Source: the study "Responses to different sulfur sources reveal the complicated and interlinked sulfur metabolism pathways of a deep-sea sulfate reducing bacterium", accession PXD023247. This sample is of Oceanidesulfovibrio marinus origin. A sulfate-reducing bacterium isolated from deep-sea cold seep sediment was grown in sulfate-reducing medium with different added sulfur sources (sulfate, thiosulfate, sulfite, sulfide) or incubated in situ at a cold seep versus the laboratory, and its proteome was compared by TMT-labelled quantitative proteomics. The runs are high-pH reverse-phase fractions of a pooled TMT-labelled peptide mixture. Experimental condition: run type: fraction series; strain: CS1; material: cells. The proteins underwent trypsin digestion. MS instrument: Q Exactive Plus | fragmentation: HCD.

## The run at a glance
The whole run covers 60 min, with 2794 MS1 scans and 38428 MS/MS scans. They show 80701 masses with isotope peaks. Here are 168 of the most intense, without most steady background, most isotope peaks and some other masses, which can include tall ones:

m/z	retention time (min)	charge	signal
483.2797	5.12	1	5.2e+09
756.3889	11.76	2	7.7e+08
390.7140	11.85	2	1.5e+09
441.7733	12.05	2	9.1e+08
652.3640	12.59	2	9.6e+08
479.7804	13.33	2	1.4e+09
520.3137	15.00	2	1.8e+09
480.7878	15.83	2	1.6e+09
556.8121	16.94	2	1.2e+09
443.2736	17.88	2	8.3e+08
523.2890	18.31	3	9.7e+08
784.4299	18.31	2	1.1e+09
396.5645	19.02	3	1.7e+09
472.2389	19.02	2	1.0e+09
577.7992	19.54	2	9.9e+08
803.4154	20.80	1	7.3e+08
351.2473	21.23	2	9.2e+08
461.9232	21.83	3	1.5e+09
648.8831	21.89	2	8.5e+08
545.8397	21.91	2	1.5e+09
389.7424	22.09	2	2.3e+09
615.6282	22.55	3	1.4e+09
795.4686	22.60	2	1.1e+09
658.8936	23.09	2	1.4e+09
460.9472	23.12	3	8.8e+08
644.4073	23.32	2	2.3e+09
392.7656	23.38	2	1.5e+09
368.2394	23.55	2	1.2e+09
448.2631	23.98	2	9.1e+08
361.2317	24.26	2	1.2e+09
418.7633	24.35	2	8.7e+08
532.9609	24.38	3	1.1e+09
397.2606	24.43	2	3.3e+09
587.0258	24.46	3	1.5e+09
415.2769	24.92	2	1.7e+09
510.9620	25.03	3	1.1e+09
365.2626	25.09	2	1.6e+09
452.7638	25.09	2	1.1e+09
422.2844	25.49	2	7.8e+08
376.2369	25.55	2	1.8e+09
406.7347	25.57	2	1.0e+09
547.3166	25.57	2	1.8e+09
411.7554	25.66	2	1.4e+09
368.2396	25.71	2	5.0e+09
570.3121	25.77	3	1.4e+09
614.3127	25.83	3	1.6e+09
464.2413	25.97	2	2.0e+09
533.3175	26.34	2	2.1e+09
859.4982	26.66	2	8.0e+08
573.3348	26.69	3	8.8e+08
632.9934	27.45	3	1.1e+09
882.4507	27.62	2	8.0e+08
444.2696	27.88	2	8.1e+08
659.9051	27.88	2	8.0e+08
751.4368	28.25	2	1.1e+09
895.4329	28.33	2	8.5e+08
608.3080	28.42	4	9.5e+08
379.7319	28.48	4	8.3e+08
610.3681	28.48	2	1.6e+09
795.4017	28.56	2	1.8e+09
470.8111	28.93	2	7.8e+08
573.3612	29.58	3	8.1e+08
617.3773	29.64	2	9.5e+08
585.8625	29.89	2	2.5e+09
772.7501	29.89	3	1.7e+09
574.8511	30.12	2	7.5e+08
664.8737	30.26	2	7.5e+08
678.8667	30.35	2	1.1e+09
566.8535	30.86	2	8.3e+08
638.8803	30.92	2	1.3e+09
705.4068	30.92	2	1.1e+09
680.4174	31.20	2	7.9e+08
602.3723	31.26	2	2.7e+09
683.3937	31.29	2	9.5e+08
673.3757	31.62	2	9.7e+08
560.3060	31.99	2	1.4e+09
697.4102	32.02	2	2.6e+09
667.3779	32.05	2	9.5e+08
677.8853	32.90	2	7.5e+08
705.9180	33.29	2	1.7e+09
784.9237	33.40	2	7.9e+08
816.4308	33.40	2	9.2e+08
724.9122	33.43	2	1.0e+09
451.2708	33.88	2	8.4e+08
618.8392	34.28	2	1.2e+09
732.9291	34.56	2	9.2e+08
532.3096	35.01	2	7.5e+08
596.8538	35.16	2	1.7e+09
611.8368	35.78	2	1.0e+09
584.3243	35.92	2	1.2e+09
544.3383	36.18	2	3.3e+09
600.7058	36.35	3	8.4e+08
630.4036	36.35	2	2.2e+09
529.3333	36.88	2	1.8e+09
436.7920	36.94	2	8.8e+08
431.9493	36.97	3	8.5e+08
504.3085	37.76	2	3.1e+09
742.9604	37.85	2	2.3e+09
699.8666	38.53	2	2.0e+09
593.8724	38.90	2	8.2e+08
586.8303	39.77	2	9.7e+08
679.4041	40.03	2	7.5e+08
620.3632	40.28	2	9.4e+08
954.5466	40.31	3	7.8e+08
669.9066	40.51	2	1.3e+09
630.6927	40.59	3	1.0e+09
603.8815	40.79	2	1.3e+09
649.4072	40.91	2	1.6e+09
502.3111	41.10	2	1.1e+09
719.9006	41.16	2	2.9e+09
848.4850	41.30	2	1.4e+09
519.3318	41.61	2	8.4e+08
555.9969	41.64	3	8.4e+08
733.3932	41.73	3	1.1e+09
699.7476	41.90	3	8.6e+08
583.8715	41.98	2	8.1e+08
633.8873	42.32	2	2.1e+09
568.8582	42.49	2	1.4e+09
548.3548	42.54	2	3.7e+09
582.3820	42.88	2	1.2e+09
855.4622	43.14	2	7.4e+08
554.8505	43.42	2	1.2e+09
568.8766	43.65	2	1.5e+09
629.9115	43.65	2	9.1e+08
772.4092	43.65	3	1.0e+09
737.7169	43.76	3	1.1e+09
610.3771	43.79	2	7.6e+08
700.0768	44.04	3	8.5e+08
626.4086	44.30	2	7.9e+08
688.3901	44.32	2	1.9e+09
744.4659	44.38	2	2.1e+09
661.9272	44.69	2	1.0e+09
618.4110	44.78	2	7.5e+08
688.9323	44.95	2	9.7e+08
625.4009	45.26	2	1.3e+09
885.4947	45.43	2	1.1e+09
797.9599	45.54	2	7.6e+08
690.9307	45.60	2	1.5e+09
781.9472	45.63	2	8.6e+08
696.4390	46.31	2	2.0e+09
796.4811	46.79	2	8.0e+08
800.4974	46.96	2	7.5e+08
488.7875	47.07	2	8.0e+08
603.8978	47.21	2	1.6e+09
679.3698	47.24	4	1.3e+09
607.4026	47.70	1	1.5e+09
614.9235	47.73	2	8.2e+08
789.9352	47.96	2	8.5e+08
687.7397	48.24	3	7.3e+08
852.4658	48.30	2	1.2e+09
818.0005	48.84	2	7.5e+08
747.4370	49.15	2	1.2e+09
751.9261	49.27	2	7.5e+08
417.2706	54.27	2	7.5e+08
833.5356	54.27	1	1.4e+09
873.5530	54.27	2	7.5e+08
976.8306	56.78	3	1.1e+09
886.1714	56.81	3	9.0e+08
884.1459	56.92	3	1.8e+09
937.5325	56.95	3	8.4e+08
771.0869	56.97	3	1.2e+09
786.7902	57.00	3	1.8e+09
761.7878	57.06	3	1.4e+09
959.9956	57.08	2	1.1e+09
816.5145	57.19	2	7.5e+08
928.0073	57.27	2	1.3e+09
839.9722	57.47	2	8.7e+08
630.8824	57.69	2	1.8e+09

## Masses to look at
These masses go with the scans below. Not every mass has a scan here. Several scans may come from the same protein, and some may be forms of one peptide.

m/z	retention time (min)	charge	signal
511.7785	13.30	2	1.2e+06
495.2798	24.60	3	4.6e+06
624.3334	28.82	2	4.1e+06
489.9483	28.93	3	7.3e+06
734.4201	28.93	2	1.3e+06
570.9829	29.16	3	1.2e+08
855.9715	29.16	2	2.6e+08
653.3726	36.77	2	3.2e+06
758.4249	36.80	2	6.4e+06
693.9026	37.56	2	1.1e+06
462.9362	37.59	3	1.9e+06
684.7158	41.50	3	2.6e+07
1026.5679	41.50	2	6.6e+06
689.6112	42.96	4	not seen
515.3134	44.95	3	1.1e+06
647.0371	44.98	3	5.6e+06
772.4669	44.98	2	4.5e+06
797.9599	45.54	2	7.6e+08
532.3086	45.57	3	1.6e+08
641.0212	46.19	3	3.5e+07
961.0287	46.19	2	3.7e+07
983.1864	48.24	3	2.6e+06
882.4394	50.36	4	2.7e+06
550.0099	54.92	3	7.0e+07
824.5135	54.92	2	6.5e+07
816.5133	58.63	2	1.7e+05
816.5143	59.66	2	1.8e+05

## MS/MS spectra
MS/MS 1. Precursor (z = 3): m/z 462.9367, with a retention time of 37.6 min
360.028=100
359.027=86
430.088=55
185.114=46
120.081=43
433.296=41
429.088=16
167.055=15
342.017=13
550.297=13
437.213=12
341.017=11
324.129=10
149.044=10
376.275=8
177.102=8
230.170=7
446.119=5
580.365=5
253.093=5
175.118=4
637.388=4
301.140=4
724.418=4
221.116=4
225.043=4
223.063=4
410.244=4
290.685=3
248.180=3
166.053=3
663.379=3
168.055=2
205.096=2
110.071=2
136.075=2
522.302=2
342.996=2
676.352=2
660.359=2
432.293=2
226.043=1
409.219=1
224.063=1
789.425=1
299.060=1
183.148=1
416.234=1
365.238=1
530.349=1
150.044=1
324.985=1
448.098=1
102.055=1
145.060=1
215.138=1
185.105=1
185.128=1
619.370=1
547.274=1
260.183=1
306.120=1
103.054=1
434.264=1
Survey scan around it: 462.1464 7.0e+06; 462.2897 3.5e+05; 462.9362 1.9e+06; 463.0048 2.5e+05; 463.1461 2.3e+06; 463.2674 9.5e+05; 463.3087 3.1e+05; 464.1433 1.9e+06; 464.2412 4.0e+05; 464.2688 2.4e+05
Labelled peaks: [(376.28, "y1+"), (433.30, "y2+"), (580.37, "y3+"), (290.69, "y3++"), (637.39, "y4+"), (724.42, "y5+"), (253.09, "b2+"), (324.13, "b3+"), (437.21, "b4+"), (550.30, "b5+"), (663.38, "b6+"), (410.24, "y6-H2O++"), (306.12, "b3-H2O+"), (789.43, "b8-H2O+"), (409.22, "a4+"), (522.30, "a5+"), (110.07, "Imm-H"), (120.08, "Imm-F"), (230.17, "cleaved tag")]
Rank 1: DHALLISGFGK[TMT6plex]
Estimated confidence: 99%
Other contenders: none

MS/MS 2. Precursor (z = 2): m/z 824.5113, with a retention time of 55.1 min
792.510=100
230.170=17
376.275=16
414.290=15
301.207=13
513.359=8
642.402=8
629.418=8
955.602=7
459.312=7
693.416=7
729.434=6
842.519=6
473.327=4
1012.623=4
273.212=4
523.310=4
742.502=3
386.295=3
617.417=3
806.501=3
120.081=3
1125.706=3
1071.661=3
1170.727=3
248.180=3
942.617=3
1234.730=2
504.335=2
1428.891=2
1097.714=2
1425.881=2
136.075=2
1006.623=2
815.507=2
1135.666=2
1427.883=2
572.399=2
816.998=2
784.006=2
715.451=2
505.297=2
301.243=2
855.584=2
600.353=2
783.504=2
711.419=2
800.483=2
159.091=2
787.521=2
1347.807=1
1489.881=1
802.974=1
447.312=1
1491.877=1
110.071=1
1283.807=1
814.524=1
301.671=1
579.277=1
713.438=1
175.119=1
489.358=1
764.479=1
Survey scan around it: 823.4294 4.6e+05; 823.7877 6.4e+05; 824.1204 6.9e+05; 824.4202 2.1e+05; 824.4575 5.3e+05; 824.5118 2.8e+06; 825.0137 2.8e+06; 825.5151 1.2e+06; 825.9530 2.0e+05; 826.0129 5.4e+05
Labelled peaks: [(376.28, "y1+"), (523.31, "y2+"), (693.42, "y4+"), (806.50, "y5+"), (1006.62, "y7+"), (1135.67, "y8+"), (1234.73, "y9+"), (1347.81, "y10+"), (301.21, "b1+"), (414.29, "b2+"), (513.36, "b3+"), (642.40, "b4+"), (729.43, "b5+"), (842.52, "b6+"), (955.60, "b7+"), (1012.62, "b8+"), (1125.71, "b9+"), (459.31, "y2-CH4SO+"), (505.30, "y2-H2O+"), (572.40, "y3-CH4SO+"), (629.42, "y4-CH4SO+"), (742.50, "y5-CH4SO+"), (855.58, "y6-CH4SO+"), (942.62, "y7-CH4SO+"), (1071.66, "y8-CH4SO+"), (1170.73, "y9-CH4SO+"), (1283.81, "y10-CH4SO+"), (711.42, "b5-H2O+"), (273.21, "a1+"), (386.30, "a2+"), (814.52, "a6+"), (1097.71, "a9+"), (792.51, "p-CH4SO++"), (815.51, "p-H2O++"), (230.17, "cleaved tag")]
Rank 1: [TMT6plex]-AIVESLLGIM[Oxidation]K[TMT6plex]
Estimated confidence: 99%
Other contenders: none

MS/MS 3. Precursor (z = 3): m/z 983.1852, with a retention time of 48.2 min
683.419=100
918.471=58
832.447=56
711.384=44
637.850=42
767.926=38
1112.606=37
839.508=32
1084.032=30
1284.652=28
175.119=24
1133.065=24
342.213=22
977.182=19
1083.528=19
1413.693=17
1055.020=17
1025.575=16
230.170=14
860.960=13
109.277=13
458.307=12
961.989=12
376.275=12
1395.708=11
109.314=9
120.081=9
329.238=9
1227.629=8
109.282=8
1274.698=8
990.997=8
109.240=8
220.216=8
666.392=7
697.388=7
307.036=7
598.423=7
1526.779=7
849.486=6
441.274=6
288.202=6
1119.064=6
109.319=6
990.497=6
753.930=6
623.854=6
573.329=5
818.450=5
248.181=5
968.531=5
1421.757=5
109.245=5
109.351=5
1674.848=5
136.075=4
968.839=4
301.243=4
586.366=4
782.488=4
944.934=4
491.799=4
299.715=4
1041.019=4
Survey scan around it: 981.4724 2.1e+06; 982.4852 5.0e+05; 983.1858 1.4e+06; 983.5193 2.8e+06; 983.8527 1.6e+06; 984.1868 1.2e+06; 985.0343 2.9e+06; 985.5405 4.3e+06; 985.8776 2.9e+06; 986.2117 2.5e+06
Labelled peaks: [(175.12, "y1+"), (288.20, "y2+"), (458.31, "y4+"), (586.37, "y5+"), (683.42, "y6+"), (342.21, "y6++"), (782.49, "y7+"), (839.51, "y8+"), (1025.58, "y10+"), (1112.61, "y11+"), (1227.63, "y12+"), (1284.65, "y13+"), (1413.69, "y14+"), (1526.78, "y15+"), (329.24, "b1+"), (598.42, "b3+"), (299.72, "b3++"), (441.27, "b6++"), (491.80, "b7++"), (573.33, "b8++"), (1274.70, "b9+"), (637.85, "b9++"), (1421.76, "b10+"), (711.38, "b10++"), (767.93, "b11++"), (832.45, "b12++"), (860.96, "b13++"), (918.47, "b14++"), (961.99, "b15++"), (990.50, "b16++"), (1055.02, "b17++"), (1083.53, "b18++"), (1133.07, "b19++"), (666.39, "y6-NH3+"), (301.24, "a1+"), (977.18, "p-H2O+++"), (120.08, "Imm-F"), (136.08, "Imm-Y"), (230.17, "cleaved tag"), (991.00, "b16++ 13C"), (1084.03, "b18++ 13C")]
Rank 1: [TMT6plex]-VLRPGETYEFLEGDSGEGVPQGLLR
Estimated confidence: 99%
Other contenders: none

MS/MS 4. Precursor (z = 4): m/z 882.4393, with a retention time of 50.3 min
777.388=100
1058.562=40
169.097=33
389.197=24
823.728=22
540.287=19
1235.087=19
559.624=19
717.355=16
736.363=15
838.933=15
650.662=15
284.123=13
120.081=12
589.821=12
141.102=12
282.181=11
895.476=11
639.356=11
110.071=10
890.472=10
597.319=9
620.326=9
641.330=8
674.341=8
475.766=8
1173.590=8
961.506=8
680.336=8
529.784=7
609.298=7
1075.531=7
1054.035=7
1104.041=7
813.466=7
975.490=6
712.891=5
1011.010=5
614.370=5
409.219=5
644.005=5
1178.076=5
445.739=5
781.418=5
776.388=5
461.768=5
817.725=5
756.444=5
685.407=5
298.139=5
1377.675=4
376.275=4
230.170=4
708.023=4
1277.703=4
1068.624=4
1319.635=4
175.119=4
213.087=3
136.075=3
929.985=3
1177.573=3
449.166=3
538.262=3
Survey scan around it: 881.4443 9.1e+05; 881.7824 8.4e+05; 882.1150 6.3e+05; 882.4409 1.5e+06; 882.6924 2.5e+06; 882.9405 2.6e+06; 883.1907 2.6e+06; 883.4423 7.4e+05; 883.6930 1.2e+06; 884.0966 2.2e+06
Labelled peaks: [(175.12, "y1+"), (409.22, "y3+"), (538.26, "y4+"), (609.30, "y5+"), (680.34, "y6+"), (777.39, "y7+"), (389.20, "y7++"), (890.47, "y8+"), (445.74, "y8++"), (961.51, "y9+"), (1058.56, "y10+"), (529.78, "y10++"), (1173.59, "y11+"), (1377.68, "y13+"), (614.37, "b4+"), (685.41, "b5+"), (756.44, "b6+"), (813.47, "b7+"), (475.77, "b8++"), (540.29, "b9++"), (589.82, "b10++"), (1277.70, "b11+"), (639.36, "b11++"), (712.89, "b12++"), (781.42, "b13++"), (838.93, "b14++"), (559.62, "b14+++"), (895.48, "b15++"), (597.32, "b15+++"), (975.49, "b16++"), (650.66, "b16+++"), (1011.01, "b17++"), (674.34, "b17+++"), (1075.53, "b18++"), (717.36, "b18+++"), (1104.04, "b19++"), (736.36, "b19+++"), (1177.57, "b20++"), (1235.09, "b21++"), (823.73, "b21+++"), (141.10, "int(PA-CO)"), (169.10, "int(PA)"), (213.09, "int(DP)"), (282.18, "int(PAL)"), (284.12, "int(DPA)"), (449.17, "int(EGFD)"), (110.07, "Imm-H"), (120.08, "Imm-F"), (230.17, "cleaved tag"), (1178.08, "b20++ 13C")]
Rank 1: [TMT6plex]-AALEAAGHEVVFHDLC[Carbamidomethyl]AEGFDPALPAAEFSR
Estimated confidence: 99%
Other contenders: none

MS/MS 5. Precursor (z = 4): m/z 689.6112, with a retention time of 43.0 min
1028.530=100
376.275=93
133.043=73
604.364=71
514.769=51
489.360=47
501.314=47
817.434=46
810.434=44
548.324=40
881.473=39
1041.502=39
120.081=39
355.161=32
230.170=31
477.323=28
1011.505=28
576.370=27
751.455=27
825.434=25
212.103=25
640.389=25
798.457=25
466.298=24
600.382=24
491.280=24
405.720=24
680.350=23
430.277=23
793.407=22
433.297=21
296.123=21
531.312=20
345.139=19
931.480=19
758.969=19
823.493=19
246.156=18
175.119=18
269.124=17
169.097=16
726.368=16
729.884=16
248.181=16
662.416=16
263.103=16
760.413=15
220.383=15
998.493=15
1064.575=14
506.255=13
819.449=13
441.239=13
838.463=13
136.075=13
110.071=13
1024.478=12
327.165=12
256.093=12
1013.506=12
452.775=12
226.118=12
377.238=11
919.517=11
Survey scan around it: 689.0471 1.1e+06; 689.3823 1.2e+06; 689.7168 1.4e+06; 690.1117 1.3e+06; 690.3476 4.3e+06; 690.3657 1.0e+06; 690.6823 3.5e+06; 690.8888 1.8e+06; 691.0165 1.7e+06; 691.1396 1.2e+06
Labelled peaks: no ion series assigned
Rank 1: none found

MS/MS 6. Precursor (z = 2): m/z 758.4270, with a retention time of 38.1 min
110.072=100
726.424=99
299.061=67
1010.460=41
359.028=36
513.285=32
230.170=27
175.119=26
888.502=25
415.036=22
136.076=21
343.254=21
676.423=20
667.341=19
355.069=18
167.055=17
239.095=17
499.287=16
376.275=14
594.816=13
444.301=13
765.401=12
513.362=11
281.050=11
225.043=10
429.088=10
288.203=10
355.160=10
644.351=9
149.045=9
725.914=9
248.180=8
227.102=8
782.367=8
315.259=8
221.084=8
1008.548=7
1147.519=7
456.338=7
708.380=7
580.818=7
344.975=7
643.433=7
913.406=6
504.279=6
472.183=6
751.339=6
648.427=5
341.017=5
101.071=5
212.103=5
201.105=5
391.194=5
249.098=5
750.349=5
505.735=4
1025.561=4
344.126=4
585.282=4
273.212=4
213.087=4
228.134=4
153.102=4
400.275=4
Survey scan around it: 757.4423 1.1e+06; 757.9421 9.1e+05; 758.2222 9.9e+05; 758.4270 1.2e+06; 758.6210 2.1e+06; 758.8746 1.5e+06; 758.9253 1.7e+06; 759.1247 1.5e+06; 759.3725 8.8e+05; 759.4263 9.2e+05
Labelled peaks: no ion series assigned
Rank 1: unknown

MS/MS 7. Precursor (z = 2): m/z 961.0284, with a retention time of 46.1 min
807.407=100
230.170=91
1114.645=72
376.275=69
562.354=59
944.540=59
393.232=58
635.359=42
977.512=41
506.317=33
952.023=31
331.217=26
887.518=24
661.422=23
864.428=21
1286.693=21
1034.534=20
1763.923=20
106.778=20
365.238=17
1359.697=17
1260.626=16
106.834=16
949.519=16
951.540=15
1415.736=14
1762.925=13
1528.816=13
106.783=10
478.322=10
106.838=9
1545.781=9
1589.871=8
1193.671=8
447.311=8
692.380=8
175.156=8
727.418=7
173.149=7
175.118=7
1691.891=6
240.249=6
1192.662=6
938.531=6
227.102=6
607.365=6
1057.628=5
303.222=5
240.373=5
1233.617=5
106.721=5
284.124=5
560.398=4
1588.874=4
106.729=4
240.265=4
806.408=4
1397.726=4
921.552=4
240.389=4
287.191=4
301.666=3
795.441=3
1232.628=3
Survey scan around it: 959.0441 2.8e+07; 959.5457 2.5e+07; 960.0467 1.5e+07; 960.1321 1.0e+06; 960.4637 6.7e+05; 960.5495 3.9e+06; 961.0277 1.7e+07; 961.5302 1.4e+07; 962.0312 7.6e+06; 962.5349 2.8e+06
Labelled peaks: [(376.28, "y1+"), (562.35, "y2+"), (661.42, "y3+"), (887.52, "y5+"), (944.54, "y6+"), (1057.63, "y7+"), (1114.65, "y8+"), (1286.69, "y10+"), (1415.74, "y11+"), (1528.82, "y12+"), (393.23, "b1+"), (506.32, "b2+"), (635.36, "b3+"), (692.38, "b4+"), (807.41, "b5+"), (864.43, "b6+"), (977.51, "b7+"), (1034.53, "b8+"), (1260.63, "b10+"), (1359.70, "b11+"), (1545.78, "b12+"), (1397.73, "y11-H2O+"), (365.24, "a1+"), (478.32, "a2+"), (607.37, "a3+"), (949.52, "a7+"), (1232.63, "a10+"), (952.02, "p-H2O++"), (227.10, "int(PE)"), (284.12, "int(GPE)"), (230.17, "cleaved tag")]
Rank 1: [TMT6plex]-YIEGDGIGPEVWK[TMT6plex]
Estimated confidence: 99%
Other contenders: none

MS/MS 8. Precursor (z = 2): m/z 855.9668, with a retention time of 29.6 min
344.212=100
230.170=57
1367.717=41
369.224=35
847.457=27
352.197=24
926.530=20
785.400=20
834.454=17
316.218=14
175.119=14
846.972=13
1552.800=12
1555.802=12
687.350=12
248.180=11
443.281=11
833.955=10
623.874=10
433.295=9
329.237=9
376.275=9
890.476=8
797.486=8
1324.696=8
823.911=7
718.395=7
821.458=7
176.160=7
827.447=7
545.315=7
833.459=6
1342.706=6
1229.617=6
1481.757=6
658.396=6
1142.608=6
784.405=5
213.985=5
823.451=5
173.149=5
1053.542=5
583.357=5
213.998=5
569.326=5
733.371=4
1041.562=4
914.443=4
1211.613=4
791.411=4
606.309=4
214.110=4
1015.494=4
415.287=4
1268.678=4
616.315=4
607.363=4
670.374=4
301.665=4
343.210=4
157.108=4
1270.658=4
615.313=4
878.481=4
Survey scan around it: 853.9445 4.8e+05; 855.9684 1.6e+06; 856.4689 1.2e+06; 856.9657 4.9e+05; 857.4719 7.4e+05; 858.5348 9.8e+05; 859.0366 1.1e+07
Labelled peaks: [(175.12, "y1+"), (369.22, "y3+"), (583.36, "y5+"), (797.49, "y7+"), (926.53, "y8+"), (1041.56, "y9+"), (1142.61, "y10+"), (1270.66, "y11+"), (1367.72, "y12+"), (344.21, "b1+"), (569.33, "b3+"), (670.37, "b4+"), (785.40, "b5+"), (914.44, "b6+"), (1015.49, "b7+"), (1229.62, "b9+"), (1342.71, "b10+"), (157.11, "y1-H2O+"), (352.20, "y3-NH3+"), (1211.61, "b9-H2O+"), (1324.70, "b10-H2O+"), (316.22, "a1+"), (846.97, "p-H2O++"), (847.46, "p-NH3++"), (230.17, "cleaved tag")]
Rank 1: [TMT6plex]-NPQTDETITLPPR
Estimated confidence: 99%
Other contenders: none
Likely also present: [TMT6plex]-VSEIYGPESSGK[TMT6plex], charge 2, m/z 855.97; its peaks: y1+ 376.28, y2+ 433.30, b3+ 545.32, y4+ 607.36, b4+ 658.40, b5+ 821.46, y6+ 833.46, b6+ 878.48, y7+ 890.48, y8+ 1053.54

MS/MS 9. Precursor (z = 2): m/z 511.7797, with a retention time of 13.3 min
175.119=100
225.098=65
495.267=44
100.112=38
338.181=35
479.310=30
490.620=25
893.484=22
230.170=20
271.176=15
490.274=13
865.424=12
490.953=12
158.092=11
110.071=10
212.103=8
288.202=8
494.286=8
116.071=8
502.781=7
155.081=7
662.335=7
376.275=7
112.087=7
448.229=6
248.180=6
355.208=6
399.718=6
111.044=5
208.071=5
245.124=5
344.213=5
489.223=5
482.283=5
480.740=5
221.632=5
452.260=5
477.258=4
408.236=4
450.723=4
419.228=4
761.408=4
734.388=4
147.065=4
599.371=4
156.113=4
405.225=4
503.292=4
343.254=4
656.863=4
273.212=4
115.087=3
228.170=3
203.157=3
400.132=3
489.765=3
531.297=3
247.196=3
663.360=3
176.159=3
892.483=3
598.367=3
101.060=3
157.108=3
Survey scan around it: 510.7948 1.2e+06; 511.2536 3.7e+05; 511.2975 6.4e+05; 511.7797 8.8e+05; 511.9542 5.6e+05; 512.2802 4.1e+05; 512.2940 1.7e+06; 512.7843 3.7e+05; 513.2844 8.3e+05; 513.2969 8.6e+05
Labelled peaks: [(175.12, "y1+"), (531.30, "b3+"), (662.34, "b4+"), (761.41, "b5+"), (157.11, "y1-H2O+"), (158.09, "y1-NH3+"), (245.12, "y2-NH3+"), (273.21, "a1+"), (502.78, "p-H2O++"), (112.09, "Imm-R-NH3"), (230.17, "cleaved tag")]
Rank 1: [TMT6plex]-AETMVSR
Estimated confidence: 95%
Other contenders: none

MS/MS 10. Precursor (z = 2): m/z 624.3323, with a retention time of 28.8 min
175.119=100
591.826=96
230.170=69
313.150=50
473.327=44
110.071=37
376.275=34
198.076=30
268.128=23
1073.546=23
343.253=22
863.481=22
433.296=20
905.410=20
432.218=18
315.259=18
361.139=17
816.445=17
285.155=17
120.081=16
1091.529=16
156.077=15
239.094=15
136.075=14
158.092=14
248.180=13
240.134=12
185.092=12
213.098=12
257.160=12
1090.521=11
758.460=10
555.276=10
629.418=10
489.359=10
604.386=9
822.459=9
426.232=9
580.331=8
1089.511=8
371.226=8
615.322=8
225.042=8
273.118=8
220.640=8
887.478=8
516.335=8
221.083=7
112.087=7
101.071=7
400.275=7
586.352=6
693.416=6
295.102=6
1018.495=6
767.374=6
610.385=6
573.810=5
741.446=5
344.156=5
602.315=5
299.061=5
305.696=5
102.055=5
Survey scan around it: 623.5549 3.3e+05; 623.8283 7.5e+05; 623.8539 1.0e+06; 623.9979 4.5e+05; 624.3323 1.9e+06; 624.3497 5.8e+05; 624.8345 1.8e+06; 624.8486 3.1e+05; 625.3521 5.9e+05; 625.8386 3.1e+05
Labelled peaks: [(175.12, "y1+"), (432.22, "y4+"), (905.41, "y8+"), (343.25, "b1+"), (400.28, "b2+"), (586.35, "b3+"), (816.45, "b5+"), (887.48, "b6+"), (1073.55, "b8+"), (158.09, "y1-NH3+"), (273.12, "y2-NH3+"), (344.16, "y3-NH3+"), (315.26, "a1+"), (615.32, "p-H2O++"), (102.06, "Imm-E"), (112.09, "Imm-R-NH3"), (230.17, "cleaved tag")]
Rank 1: [TMT6plex]-IGWTEAADR
Estimated confidence: 99%
Other contenders: none

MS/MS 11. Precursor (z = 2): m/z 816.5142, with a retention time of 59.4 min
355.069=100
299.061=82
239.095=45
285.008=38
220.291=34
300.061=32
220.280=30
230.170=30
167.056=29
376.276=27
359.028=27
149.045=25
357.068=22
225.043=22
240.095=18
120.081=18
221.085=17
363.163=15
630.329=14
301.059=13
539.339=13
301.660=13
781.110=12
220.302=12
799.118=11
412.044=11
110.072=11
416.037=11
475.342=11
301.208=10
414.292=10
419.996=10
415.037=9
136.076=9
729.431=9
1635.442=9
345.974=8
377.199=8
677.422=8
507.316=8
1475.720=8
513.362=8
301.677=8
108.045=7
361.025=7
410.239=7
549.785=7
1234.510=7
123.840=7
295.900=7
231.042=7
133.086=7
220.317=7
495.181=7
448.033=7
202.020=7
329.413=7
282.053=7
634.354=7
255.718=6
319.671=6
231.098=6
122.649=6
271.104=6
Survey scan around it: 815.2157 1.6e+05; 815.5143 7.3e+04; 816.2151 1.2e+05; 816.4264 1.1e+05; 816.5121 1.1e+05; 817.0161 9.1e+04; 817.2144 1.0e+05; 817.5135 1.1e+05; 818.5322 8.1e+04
Against scan 2, the neutral mass is about 15.99 Da lighter. Shared peaks include that scan's b1+, b2+, b3+, b5+ and y1+. Moved by the same mass: that scan's y2+ to 507.32, y4+ to 677.42.
Labelled peaks: [(376.28, "y1+"), (507.32, "y2+"), (677.42, "y4+"), (301.21, "b1+"), (414.29, "b2+"), (513.36, "b3+"), (729.43, "b5+"), (230.17, "cleaved tag")]
Rank 1: [TMT6plex]-AIVESLLGIMK[TMT6plex]
Estimated confidence: 90%
Other contenders: none

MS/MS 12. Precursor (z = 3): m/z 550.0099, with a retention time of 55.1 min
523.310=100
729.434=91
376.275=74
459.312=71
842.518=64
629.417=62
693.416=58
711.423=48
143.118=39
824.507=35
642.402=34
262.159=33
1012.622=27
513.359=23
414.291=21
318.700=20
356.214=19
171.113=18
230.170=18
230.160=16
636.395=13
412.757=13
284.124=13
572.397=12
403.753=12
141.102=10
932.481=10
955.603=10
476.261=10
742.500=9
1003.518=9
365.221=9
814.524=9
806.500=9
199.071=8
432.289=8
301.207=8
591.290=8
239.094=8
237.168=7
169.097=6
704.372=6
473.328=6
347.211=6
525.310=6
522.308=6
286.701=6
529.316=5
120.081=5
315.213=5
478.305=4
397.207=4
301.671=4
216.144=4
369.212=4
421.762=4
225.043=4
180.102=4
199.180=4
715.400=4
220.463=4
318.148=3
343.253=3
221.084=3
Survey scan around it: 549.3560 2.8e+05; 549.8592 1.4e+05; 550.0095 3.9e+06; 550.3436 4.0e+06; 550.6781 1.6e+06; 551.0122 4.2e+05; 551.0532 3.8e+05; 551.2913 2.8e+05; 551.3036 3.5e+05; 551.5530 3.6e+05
Same neutral mass as scan 2, in a different charge state and at about the same time. The peaks in common include that scan's b5+, b6+, b7+, b8+, y1+, y2+, y4+ and y5+.
Labelled peaks: [(376.28, "y1+"), (523.31, "y2+"), (262.16, "y2++"), (636.40, "y3+"), (318.70, "y3++"), (693.42, "y4+"), (347.21, "y4++"), (806.50, "y5+"), (403.75, "y5++"), (301.21, "b1+"), (414.29, "b2+"), (513.36, "b3+"), (642.40, "b4+"), (729.43, "b5+"), (842.52, "b6+"), (955.60, "b7+"), (1012.62, "b8+"), (459.31, "y2-CH4SO+"), (230.16, "y2-CH4SO++"), (572.40, "y3-CH4SO+"), (286.70, "y3-CH4SO++"), (629.42, "y4-CH4SO+"), (315.21, "y4-CH4SO++"), (742.50, "y5-CH4SO+"), (711.42, "b5-H2O+"), (824.51, "b6-H2O+"), (814.52, "a6+"), (143.12, "int(LG-CO)"), (171.11, "int(LG)"), (318.15, "int(GIM[Oxidation])"), (230.17, "cleaved tag")]
Rank 1: [TMT6plex]-AIVESLLGIM[Oxidation]K[TMT6plex]
Estimated confidence: 99%
Other contenders: none

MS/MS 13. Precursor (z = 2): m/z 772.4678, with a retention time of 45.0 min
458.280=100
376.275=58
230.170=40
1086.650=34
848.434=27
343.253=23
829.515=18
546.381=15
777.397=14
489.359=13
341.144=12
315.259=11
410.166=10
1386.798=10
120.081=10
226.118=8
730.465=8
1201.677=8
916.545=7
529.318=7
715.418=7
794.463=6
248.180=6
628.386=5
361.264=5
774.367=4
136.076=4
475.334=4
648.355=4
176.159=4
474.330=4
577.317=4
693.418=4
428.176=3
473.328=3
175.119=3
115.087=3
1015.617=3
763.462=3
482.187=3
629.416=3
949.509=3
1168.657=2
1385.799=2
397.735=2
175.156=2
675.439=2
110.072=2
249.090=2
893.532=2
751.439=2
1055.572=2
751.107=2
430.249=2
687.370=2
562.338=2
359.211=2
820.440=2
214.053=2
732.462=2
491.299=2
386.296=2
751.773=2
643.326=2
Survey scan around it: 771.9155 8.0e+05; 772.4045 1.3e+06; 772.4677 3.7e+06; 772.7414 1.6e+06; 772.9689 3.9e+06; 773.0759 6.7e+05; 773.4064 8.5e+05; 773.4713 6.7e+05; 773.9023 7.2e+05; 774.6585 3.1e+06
Labelled peaks: [(376.28, "y1+"), (489.36, "y2+"), (675.44, "y3+"), (732.46, "y4+"), (829.52, "y5+"), (916.55, "y6+"), (1015.62, "y7+"), (1086.65, "y8+"), (1201.68, "y9+"), (343.25, "b1+"), (458.28, "b2+"), (529.32, "b3+"), (628.39, "b4+"), (715.42, "b5+"), (1055.57, "b8+"), (1168.66, "b9+"), (794.46, "b6-H2O+"), (315.26, "a1+"), (763.46, "p-H2O++"), (230.17, "cleaved tag")]
Rank 1: [TMT6plex]-IN[Deamidated]AVSPGWIK[TMT6plex]
Estimated confidence: 99%
Other contenders: none

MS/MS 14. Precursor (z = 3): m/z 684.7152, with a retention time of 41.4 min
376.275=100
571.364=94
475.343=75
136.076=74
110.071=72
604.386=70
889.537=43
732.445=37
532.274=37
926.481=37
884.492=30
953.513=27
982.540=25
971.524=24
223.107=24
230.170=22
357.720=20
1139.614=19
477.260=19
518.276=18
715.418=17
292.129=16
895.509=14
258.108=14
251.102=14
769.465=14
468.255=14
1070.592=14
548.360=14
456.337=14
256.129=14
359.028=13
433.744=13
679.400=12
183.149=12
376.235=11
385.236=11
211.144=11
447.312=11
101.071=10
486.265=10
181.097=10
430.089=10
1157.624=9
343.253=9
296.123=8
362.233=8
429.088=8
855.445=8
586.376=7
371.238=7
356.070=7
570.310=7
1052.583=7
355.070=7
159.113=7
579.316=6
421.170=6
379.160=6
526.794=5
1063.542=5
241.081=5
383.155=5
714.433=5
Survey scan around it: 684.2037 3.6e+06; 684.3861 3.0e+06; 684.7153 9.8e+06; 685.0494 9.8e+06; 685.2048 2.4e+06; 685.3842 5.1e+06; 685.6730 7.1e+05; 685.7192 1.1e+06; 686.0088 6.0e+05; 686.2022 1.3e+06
Labelled peaks: [(376.28, "y1+"), (475.34, "y2+"), (604.39, "y3+"), (732.45, "y4+"), (895.51, "y5+"), (982.54, "y6+"), (855.45, "y13++"), (343.25, "b1+"), (456.34, "b2+"), (571.36, "b3+"), (769.47, "b5+"), (884.49, "b6+"), (971.52, "b7+"), (1070.59, "b8+"), (1157.62, "b9+"), (586.38, "y3-H2O+"), (714.43, "y4-H2O+"), (715.42, "y4-NH3+"), (357.72, "y4-H2O++"), (953.51, "b7-H2O+"), (1052.58, "b8-H2O+"), (1139.61, "b9-H2O+"), (223.11, "int(SY-CO)"), (251.10, "int(SY)"), (258.11, "int(QE)"), (292.13, "int(YQ)"), (379.16, "int(SYQ)"), (421.17, "int(YQE)"), (101.07, "Imm-Q"), (136.08, "Imm-Y"), (230.17, "cleaved tag")]
Rank 1: [TMT6plex]-LIDPTDSVSYQEVK[TMT6plex]
Estimated confidence: 99%
Other contenders: none

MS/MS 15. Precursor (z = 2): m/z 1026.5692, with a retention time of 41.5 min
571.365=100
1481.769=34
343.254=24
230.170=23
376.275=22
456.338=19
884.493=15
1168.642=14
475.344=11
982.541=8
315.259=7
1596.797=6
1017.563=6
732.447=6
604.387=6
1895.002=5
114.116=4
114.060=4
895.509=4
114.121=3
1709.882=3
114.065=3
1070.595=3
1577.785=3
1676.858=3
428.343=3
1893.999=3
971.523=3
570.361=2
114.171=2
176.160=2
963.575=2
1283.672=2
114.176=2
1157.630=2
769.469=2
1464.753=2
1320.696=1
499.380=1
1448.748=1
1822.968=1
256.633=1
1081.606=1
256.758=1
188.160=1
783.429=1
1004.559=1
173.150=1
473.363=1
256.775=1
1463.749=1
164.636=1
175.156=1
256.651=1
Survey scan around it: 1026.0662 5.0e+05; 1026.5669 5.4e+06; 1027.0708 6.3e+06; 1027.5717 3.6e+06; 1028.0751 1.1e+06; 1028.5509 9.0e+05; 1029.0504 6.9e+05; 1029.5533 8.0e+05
The same neutral mass as scan 14, in a different charge state and at about the same time. The peaks in common include that scan's b8+, b9+, y1+, y2+, y3+, y4+, y5+ and y6+.
Labelled peaks: [(376.28, "y1+"), (475.34, "y2+"), (604.39, "y3+"), (732.45, "y4+"), (895.51, "y5+"), (982.54, "y6+"), (1081.61, "y7+"), (1168.64, "y8+"), (1283.67, "y9+"), (1481.77, "y11+"), (1596.80, "y12+"), (1709.88, "y13+"), (343.25, "b1+"), (456.34, "b2+"), (571.37, "b3+"), (769.47, "b5+"), (884.49, "b6+"), (971.52, "b7+"), (1070.60, "b8+"), (1157.63, "b9+"), (1320.70, "b10+"), (1448.75, "b11+"), (1577.79, "b12+"), (1676.86, "b13+"), (1463.75, "y11-H2O+"), (1464.75, "y11-NH3+"), (315.26, "a1+"), (428.34, "a2+"), (1017.56, "p-H2O++"), (230.17, "cleaved tag")]
Rank 1: [TMT6plex]-LIDPTDSVSYQEVK[TMT6plex]
Estimated confidence: 99%
Other contenders: none

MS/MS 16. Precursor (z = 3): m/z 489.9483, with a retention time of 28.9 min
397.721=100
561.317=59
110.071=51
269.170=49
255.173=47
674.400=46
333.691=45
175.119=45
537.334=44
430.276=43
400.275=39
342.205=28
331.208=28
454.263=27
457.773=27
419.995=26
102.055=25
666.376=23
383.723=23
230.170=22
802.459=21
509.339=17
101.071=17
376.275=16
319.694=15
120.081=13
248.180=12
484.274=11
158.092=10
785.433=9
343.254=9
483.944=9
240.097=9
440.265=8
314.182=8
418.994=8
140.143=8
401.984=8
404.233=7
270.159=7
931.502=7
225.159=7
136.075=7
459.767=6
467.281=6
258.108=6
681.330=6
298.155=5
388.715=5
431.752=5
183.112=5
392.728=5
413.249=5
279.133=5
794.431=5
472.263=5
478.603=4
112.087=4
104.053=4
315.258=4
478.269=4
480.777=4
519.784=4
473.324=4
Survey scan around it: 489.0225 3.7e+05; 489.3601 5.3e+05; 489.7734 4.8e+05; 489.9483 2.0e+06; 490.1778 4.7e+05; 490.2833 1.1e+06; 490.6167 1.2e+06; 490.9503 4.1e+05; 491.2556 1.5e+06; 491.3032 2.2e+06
Labelled peaks: [(175.12, "y1+"), (331.21, "y3+"), (430.28, "y4+"), (561.32, "y5+"), (674.40, "y6+"), (802.46, "y7+"), (931.50, "y8+"), (343.25, "b1+"), (400.28, "b2+"), (537.33, "b3+"), (269.17, "b3++"), (666.38, "b4+"), (333.69, "b4++"), (794.43, "b5+"), (397.72, "b5++"), (454.26, "b6++"), (519.78, "b7++"), (158.09, "y1-NH3+"), (314.18, "y3-NH3+"), (413.25, "y4-NH3+"), (785.43, "y7-NH3+"), (388.72, "b5-H2O++"), (315.26, "a1+"), (509.34, "a3+"), (483.94, "p-H2O+++"), (484.27, "p-NH3+++"), (240.10, "int(EQ-H2O)"), (258.11, "int(EQ)"), (101.07, "Imm-Q"), (102.06, "Imm-E"), (104.05, "Imm-M"), (110.07, "Imm-H"), (112.09, "Imm-R-NH3"), (230.17, "cleaved tag")]
Rank 1: [TMT6plex]-LGHEQLMVGVR
Estimated confidence: 99%
Other contenders: none

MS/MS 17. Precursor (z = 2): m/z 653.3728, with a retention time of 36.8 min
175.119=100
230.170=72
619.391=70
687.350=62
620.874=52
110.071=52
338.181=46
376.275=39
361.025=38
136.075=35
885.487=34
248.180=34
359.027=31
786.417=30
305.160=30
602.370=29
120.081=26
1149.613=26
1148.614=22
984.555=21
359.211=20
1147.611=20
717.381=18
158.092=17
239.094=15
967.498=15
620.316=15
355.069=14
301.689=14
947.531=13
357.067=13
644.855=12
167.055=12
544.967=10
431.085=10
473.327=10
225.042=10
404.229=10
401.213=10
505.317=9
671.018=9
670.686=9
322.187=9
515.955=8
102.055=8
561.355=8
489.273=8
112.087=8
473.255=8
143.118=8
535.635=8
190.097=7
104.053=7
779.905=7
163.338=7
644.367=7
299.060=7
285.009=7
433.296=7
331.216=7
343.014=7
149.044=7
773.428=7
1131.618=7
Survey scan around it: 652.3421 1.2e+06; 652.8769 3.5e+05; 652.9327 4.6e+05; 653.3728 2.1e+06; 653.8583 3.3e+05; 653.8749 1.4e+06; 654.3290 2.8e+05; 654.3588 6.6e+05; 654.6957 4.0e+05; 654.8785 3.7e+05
Labelled peaks: [(175.12, "y1+"), (322.19, "y2+"), (619.39, "y5+"), (947.53, "y8+"), (359.21, "b1+"), (473.26, "b2+"), (687.35, "b4+"), (786.42, "b5+"), (885.49, "b6+"), (984.56, "b7+"), (1131.62, "b8+"), (158.09, "y1-NH3+"), (305.16, "y2-NH3+"), (404.23, "y3-NH3+"), (602.37, "y5-NH3+"), (301.69, "y5-NH3++"), (331.22, "a1+"), (644.37, "p-H2O++"), (644.86, "p-NH3++"), (102.06, "Imm-E"), (112.09, "Imm-R-NH3"), (120.08, "Imm-F"), (230.17, "cleaved tag")]
Rank 1: [TMT6plex]-ENVDVVVFR
Estimated confidence: 99%
Other contenders: none

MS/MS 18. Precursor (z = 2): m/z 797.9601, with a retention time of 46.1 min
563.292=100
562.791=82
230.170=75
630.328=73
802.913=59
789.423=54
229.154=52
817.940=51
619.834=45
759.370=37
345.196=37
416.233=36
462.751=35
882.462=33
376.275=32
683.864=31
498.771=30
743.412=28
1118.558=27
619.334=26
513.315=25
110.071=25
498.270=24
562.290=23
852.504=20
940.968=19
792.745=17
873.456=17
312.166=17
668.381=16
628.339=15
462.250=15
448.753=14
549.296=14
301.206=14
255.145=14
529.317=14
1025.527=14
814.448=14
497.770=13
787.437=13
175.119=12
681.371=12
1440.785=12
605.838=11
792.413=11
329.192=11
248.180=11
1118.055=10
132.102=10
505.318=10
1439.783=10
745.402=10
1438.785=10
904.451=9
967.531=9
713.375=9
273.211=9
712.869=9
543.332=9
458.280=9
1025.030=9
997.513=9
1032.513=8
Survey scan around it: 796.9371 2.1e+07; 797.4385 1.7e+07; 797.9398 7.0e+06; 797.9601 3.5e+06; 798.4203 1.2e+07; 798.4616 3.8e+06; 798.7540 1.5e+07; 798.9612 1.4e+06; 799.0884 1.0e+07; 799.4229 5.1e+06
Labelled peaks: [(376.28, "y1+"), (505.32, "y2+"), (668.38, "y3+"), (852.50, "y5+"), (967.53, "y6+"), (301.21, "b1+"), (416.23, "b2+"), (529.32, "b3+"), (743.41, "b5+"), (814.45, "b6+"), (273.21, "a1+"), (230.17, "cleaved tag")]
Rank 1: [TMT6plex]-ADIVDAIYEK[TMT6plex]
Estimated confidence: 90%
Other contenders: none

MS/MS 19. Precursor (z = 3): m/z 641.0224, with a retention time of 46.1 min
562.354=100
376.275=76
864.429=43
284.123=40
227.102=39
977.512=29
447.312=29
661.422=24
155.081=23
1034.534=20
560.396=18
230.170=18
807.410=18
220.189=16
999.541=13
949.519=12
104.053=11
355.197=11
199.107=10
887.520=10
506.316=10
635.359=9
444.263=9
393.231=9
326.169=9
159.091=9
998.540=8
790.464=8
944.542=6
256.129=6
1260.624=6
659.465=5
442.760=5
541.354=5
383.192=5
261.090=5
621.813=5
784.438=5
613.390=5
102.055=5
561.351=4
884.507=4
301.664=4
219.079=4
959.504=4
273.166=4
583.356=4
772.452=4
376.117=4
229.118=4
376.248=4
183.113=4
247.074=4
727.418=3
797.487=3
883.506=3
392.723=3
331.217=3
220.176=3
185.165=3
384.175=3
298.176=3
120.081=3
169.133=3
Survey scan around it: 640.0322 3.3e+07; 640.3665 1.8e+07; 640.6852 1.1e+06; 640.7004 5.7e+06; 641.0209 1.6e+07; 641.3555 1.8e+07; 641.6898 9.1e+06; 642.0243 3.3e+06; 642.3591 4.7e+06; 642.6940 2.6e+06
Same neutral mass as scan 7, at another charge and at about the same time. Recurring here: scan 7's b7+, b8+, b10+, y1+, y2+, y3+, y5+ and y6+.
Labelled peaks: [(376.28, "y1+"), (562.35, "y2+"), (661.42, "y3+"), (331.22, "y3++"), (790.46, "y4+"), (887.52, "y5+"), (444.26, "y5++"), (944.54, "y6+"), (393.23, "b1+"), (506.32, "b2+"), (635.36, "b3+"), (807.41, "b5+"), (864.43, "b6+"), (977.51, "b7+"), (1034.53, "b8+"), (1260.62, "b10+"), (273.17, "y2-NH3++"), (772.45, "y4-H2O+"), (959.50, "b7-H2O+"), (949.52, "a7+"), (155.08, "int(GP)"), (199.11, "int(PE-CO)"), (227.10, "int(PE)"), (229.12, "int(EV)"), (284.12, "int(GPE)"), (326.17, "int(PEV)"), (383.19, "int(GPEV)"), (102.06, "Imm-E"), (159.09, "Imm-W"), (230.17, "cleaved tag")]
Rank 1: [TMT6plex]-YIEGDGIGPEVWK[TMT6plex]
Estimated confidence: 99%
Other contenders: none

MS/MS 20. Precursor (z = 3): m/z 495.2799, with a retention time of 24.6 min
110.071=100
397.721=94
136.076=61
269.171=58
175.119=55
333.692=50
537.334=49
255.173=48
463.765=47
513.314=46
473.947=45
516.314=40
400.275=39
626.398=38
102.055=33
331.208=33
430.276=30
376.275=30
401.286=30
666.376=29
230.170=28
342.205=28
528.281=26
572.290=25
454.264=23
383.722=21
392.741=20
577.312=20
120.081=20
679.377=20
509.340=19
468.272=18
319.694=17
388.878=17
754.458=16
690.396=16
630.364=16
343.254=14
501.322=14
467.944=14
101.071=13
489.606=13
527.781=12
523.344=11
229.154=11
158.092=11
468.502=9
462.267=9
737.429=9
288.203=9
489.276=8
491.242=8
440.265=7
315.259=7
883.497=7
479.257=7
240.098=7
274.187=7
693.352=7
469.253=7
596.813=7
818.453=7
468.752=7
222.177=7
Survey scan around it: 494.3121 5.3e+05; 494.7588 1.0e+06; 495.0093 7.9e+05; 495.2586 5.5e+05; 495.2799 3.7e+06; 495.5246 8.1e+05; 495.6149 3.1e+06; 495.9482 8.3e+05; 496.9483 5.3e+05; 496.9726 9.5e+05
Relative to scan 16, this peptide measures about 15.99 Da heavier. Recurring here: scan 16's b3++, b4+, b4++, b5++, b6++, y1+, y3+ and y4+. Moved by the same mass, divided by the ion's charge: scan 16's b7++ to 527.78, y5+ to 577.31, y6+ to 690.40, y7+ to 818.45.
Labelled peaks: [(175.12, "y1+"), (274.19, "y2+"), (331.21, "y3+"), (430.28, "y4+"), (577.31, "y5+"), (690.40, "y6+"), (818.45, "y7+"), (343.25, "b1+"), (400.28, "b2+"), (537.33, "b3+"), (269.17, "b3++"), (666.38, "b4+"), (333.69, "b4++"), (397.72, "b5++"), (454.26, "b6++"), (527.78, "b7++"), (158.09, "y1-NH3+"), (513.31, "y5-CH4SO+"), (626.40, "y6-CH4SO+"), (754.46, "y7-CH4SO+"), (883.50, "y8-CH4SO+"), (315.26, "a1+"), (509.34, "a3+"), (473.95, "p-CH4SO+++"), (489.28, "p-H2O+++"), (489.61, "p-NH3+++"), (101.07, "Imm-Q"), (102.06, "Imm-E"), (110.07, "Imm-H"), (230.17, "cleaved tag")]
Rank 1: [TMT6plex]-LGHEQLM[Oxidation]VGVR
Estimated confidence: 99%
Other contenders: none

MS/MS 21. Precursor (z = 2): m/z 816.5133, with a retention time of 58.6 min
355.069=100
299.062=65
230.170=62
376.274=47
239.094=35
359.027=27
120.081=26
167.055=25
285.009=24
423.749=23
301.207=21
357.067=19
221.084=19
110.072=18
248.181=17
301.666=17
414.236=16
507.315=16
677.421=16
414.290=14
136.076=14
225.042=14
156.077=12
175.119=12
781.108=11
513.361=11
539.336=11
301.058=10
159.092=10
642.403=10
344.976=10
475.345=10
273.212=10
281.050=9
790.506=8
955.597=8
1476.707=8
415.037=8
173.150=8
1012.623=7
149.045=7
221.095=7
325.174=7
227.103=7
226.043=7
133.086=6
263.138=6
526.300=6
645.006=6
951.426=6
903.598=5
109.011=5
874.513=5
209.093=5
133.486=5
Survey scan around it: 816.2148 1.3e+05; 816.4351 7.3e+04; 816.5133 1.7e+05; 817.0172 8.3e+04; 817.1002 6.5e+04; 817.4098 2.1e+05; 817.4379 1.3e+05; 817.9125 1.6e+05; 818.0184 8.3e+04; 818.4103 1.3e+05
The same precursor as scan 11. Shared peaks include that scan's b1+, b2+, b3+, y1+, y2+ and y4+.
Labelled peaks: [(376.27, "y1+"), (507.32, "y2+"), (677.42, "y4+"), (790.51, "y5+"), (903.60, "y6+"), (301.21, "b1+"), (414.29, "b2+"), (513.36, "b3+"), (642.40, "b4+"), (955.60, "b7+"), (1012.62, "b8+"), (273.21, "a1+"), (230.17, "cleaved tag")]
Rank 1: [TMT6plex]-AIVESLLGIMK[TMT6plex]
Estimated confidence: 99%
Other contenders: none

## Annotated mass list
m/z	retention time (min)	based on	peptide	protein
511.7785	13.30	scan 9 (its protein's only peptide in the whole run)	[TMT6plex]-AETMVSR	Phosphoenolpyruvate synthase (A0ABX6NG78) (rests on one peptide)
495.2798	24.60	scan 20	[TMT6plex]-LGHEQLM[Oxidation]VGVR	Short chain dehydrogenase (A0ABX6NDD9)
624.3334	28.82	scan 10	[TMT6plex]-IGWTEAADR	isocitrate dehydrogenase (NADP(+)) (A0ABX6NFC1)
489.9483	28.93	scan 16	[TMT6plex]-LGHEQLMVGVR	Short chain dehydrogenase (A0ABX6NDD9)
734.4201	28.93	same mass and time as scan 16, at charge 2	[TMT6plex]-LGHEQLMVGVR	Short chain dehydrogenase (A0ABX6NDD9)
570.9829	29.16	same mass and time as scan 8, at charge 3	[TMT6plex]-NPQTDETITLPPR	Integration host factor subunit alpha (A0A6P1ZKF7)
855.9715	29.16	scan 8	[TMT6plex]-NPQTDETITLPPR	Integration host factor subunit alpha (A0A6P1ZKF7)
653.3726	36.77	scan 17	[TMT6plex]-ENVDVVVFR	isocitrate dehydrogenase (NADP(+)) (A0ABX6NFC1)
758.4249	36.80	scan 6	unlabelled	-
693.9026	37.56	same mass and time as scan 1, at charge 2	DHALLISGFGK[TMT6plex]	Integration host factor subunit alpha (A0A6P1ZKF7)
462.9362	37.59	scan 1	DHALLISGFGK[TMT6plex]	Integration host factor subunit alpha (A0A6P1ZKF7)
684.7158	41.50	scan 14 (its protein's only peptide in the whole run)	[TMT6plex]-LIDPTDSVSYQEVK[TMT6plex]	Uncharacterized protein (A0ABX6NFP9) (rests on one peptide)
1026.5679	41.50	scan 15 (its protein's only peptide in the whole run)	[TMT6plex]-LIDPTDSVSYQEVK[TMT6plex]	Uncharacterized protein (A0ABX6NFP9) (rests on one peptide)
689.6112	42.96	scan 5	unlabelled	-
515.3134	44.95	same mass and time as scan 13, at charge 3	[TMT6plex]-IN[Deamidated]AVSPGWIK[TMT6plex]	Short chain dehydrogenase (A0ABX6NDD9)
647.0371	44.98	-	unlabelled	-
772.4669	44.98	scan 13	[TMT6plex]-IN[Deamidated]AVSPGWIK[TMT6plex]	Short chain dehydrogenase (A0ABX6NDD9)
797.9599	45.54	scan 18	[TMT6plex]-ADIVDAIYEK[TMT6plex]	Integration host factor subunit alpha (A0A6P1ZKF7)
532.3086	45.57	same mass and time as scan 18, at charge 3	[TMT6plex]-ADIVDAIYEK[TMT6plex]	Integration host factor subunit alpha (A0A6P1ZKF7)
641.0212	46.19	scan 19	[TMT6plex]-YIEGDGIGPEVWK[TMT6plex]	isocitrate dehydrogenase (NADP(+)) (A0ABX6NFC1)
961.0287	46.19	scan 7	[TMT6plex]-YIEGDGIGPEVWK[TMT6plex]	isocitrate dehydrogenase (NADP(+)) (A0ABX6NFC1)
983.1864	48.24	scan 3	[TMT6plex]-VLRPGETYEFLEGDSGEGVPQGLLR	Flavodoxin family protein (A0A6P1ZCN4)
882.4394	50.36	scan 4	[TMT6plex]-AALEAAGHEVVFHDLC[Carbamidomethyl]AEGFDPALPAAEFSR	Flavodoxin family protein (A0A6P1ZCN4)
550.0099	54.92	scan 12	[TMT6plex]-AIVESLLGIM[Oxidation]K[TMT6plex]	Integration host factor subunit alpha (A0A6P1ZKF7)
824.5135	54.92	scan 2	[TMT6plex]-AIVESLLGIM[Oxidation]K[TMT6plex]	Integration host factor subunit alpha (A0A6P1ZKF7)
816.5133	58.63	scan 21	[TMT6plex]-AIVESLLGIMK[TMT6plex]	Integration host factor subunit alpha (A0A6P1ZKF7)
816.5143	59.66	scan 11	[TMT6plex]-AIVESLLGIMK[TMT6plex]	Integration host factor subunit alpha (A0A6P1ZKF7)

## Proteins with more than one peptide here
- Scans 1, 2, 8, 11, 12, 18 and 21: 4 peptides of Integration host factor subunit alpha (DQK91_03770, A0A6P1ZKF7). These scans cover residues 9-18, 28-38, 44-54 and 67-79 of its 97 residues.
- Scans 3 and 4: 2 peptides of Flavodoxin family protein (DQK91_18370, A0A6P1ZCN4). These scans cover residues 24-54 and 97-121 of its 198 residues.
- Scans 7, 10, 17 and 19: 3 peptides of isocitrate dehydrogenase (NADP(+)) (E8L03_10170, A0ABX6NFC1). These scans cover residues 7-19, 119-127 and 333-341 of its 382 residues.
- Scans 13, 16 and 20: 2 peptides of Short chain dehydrogenase (E8L03_02285, A0ABX6NDD9). These scans cover residues 75-85 and 150-159 of its 199 residues.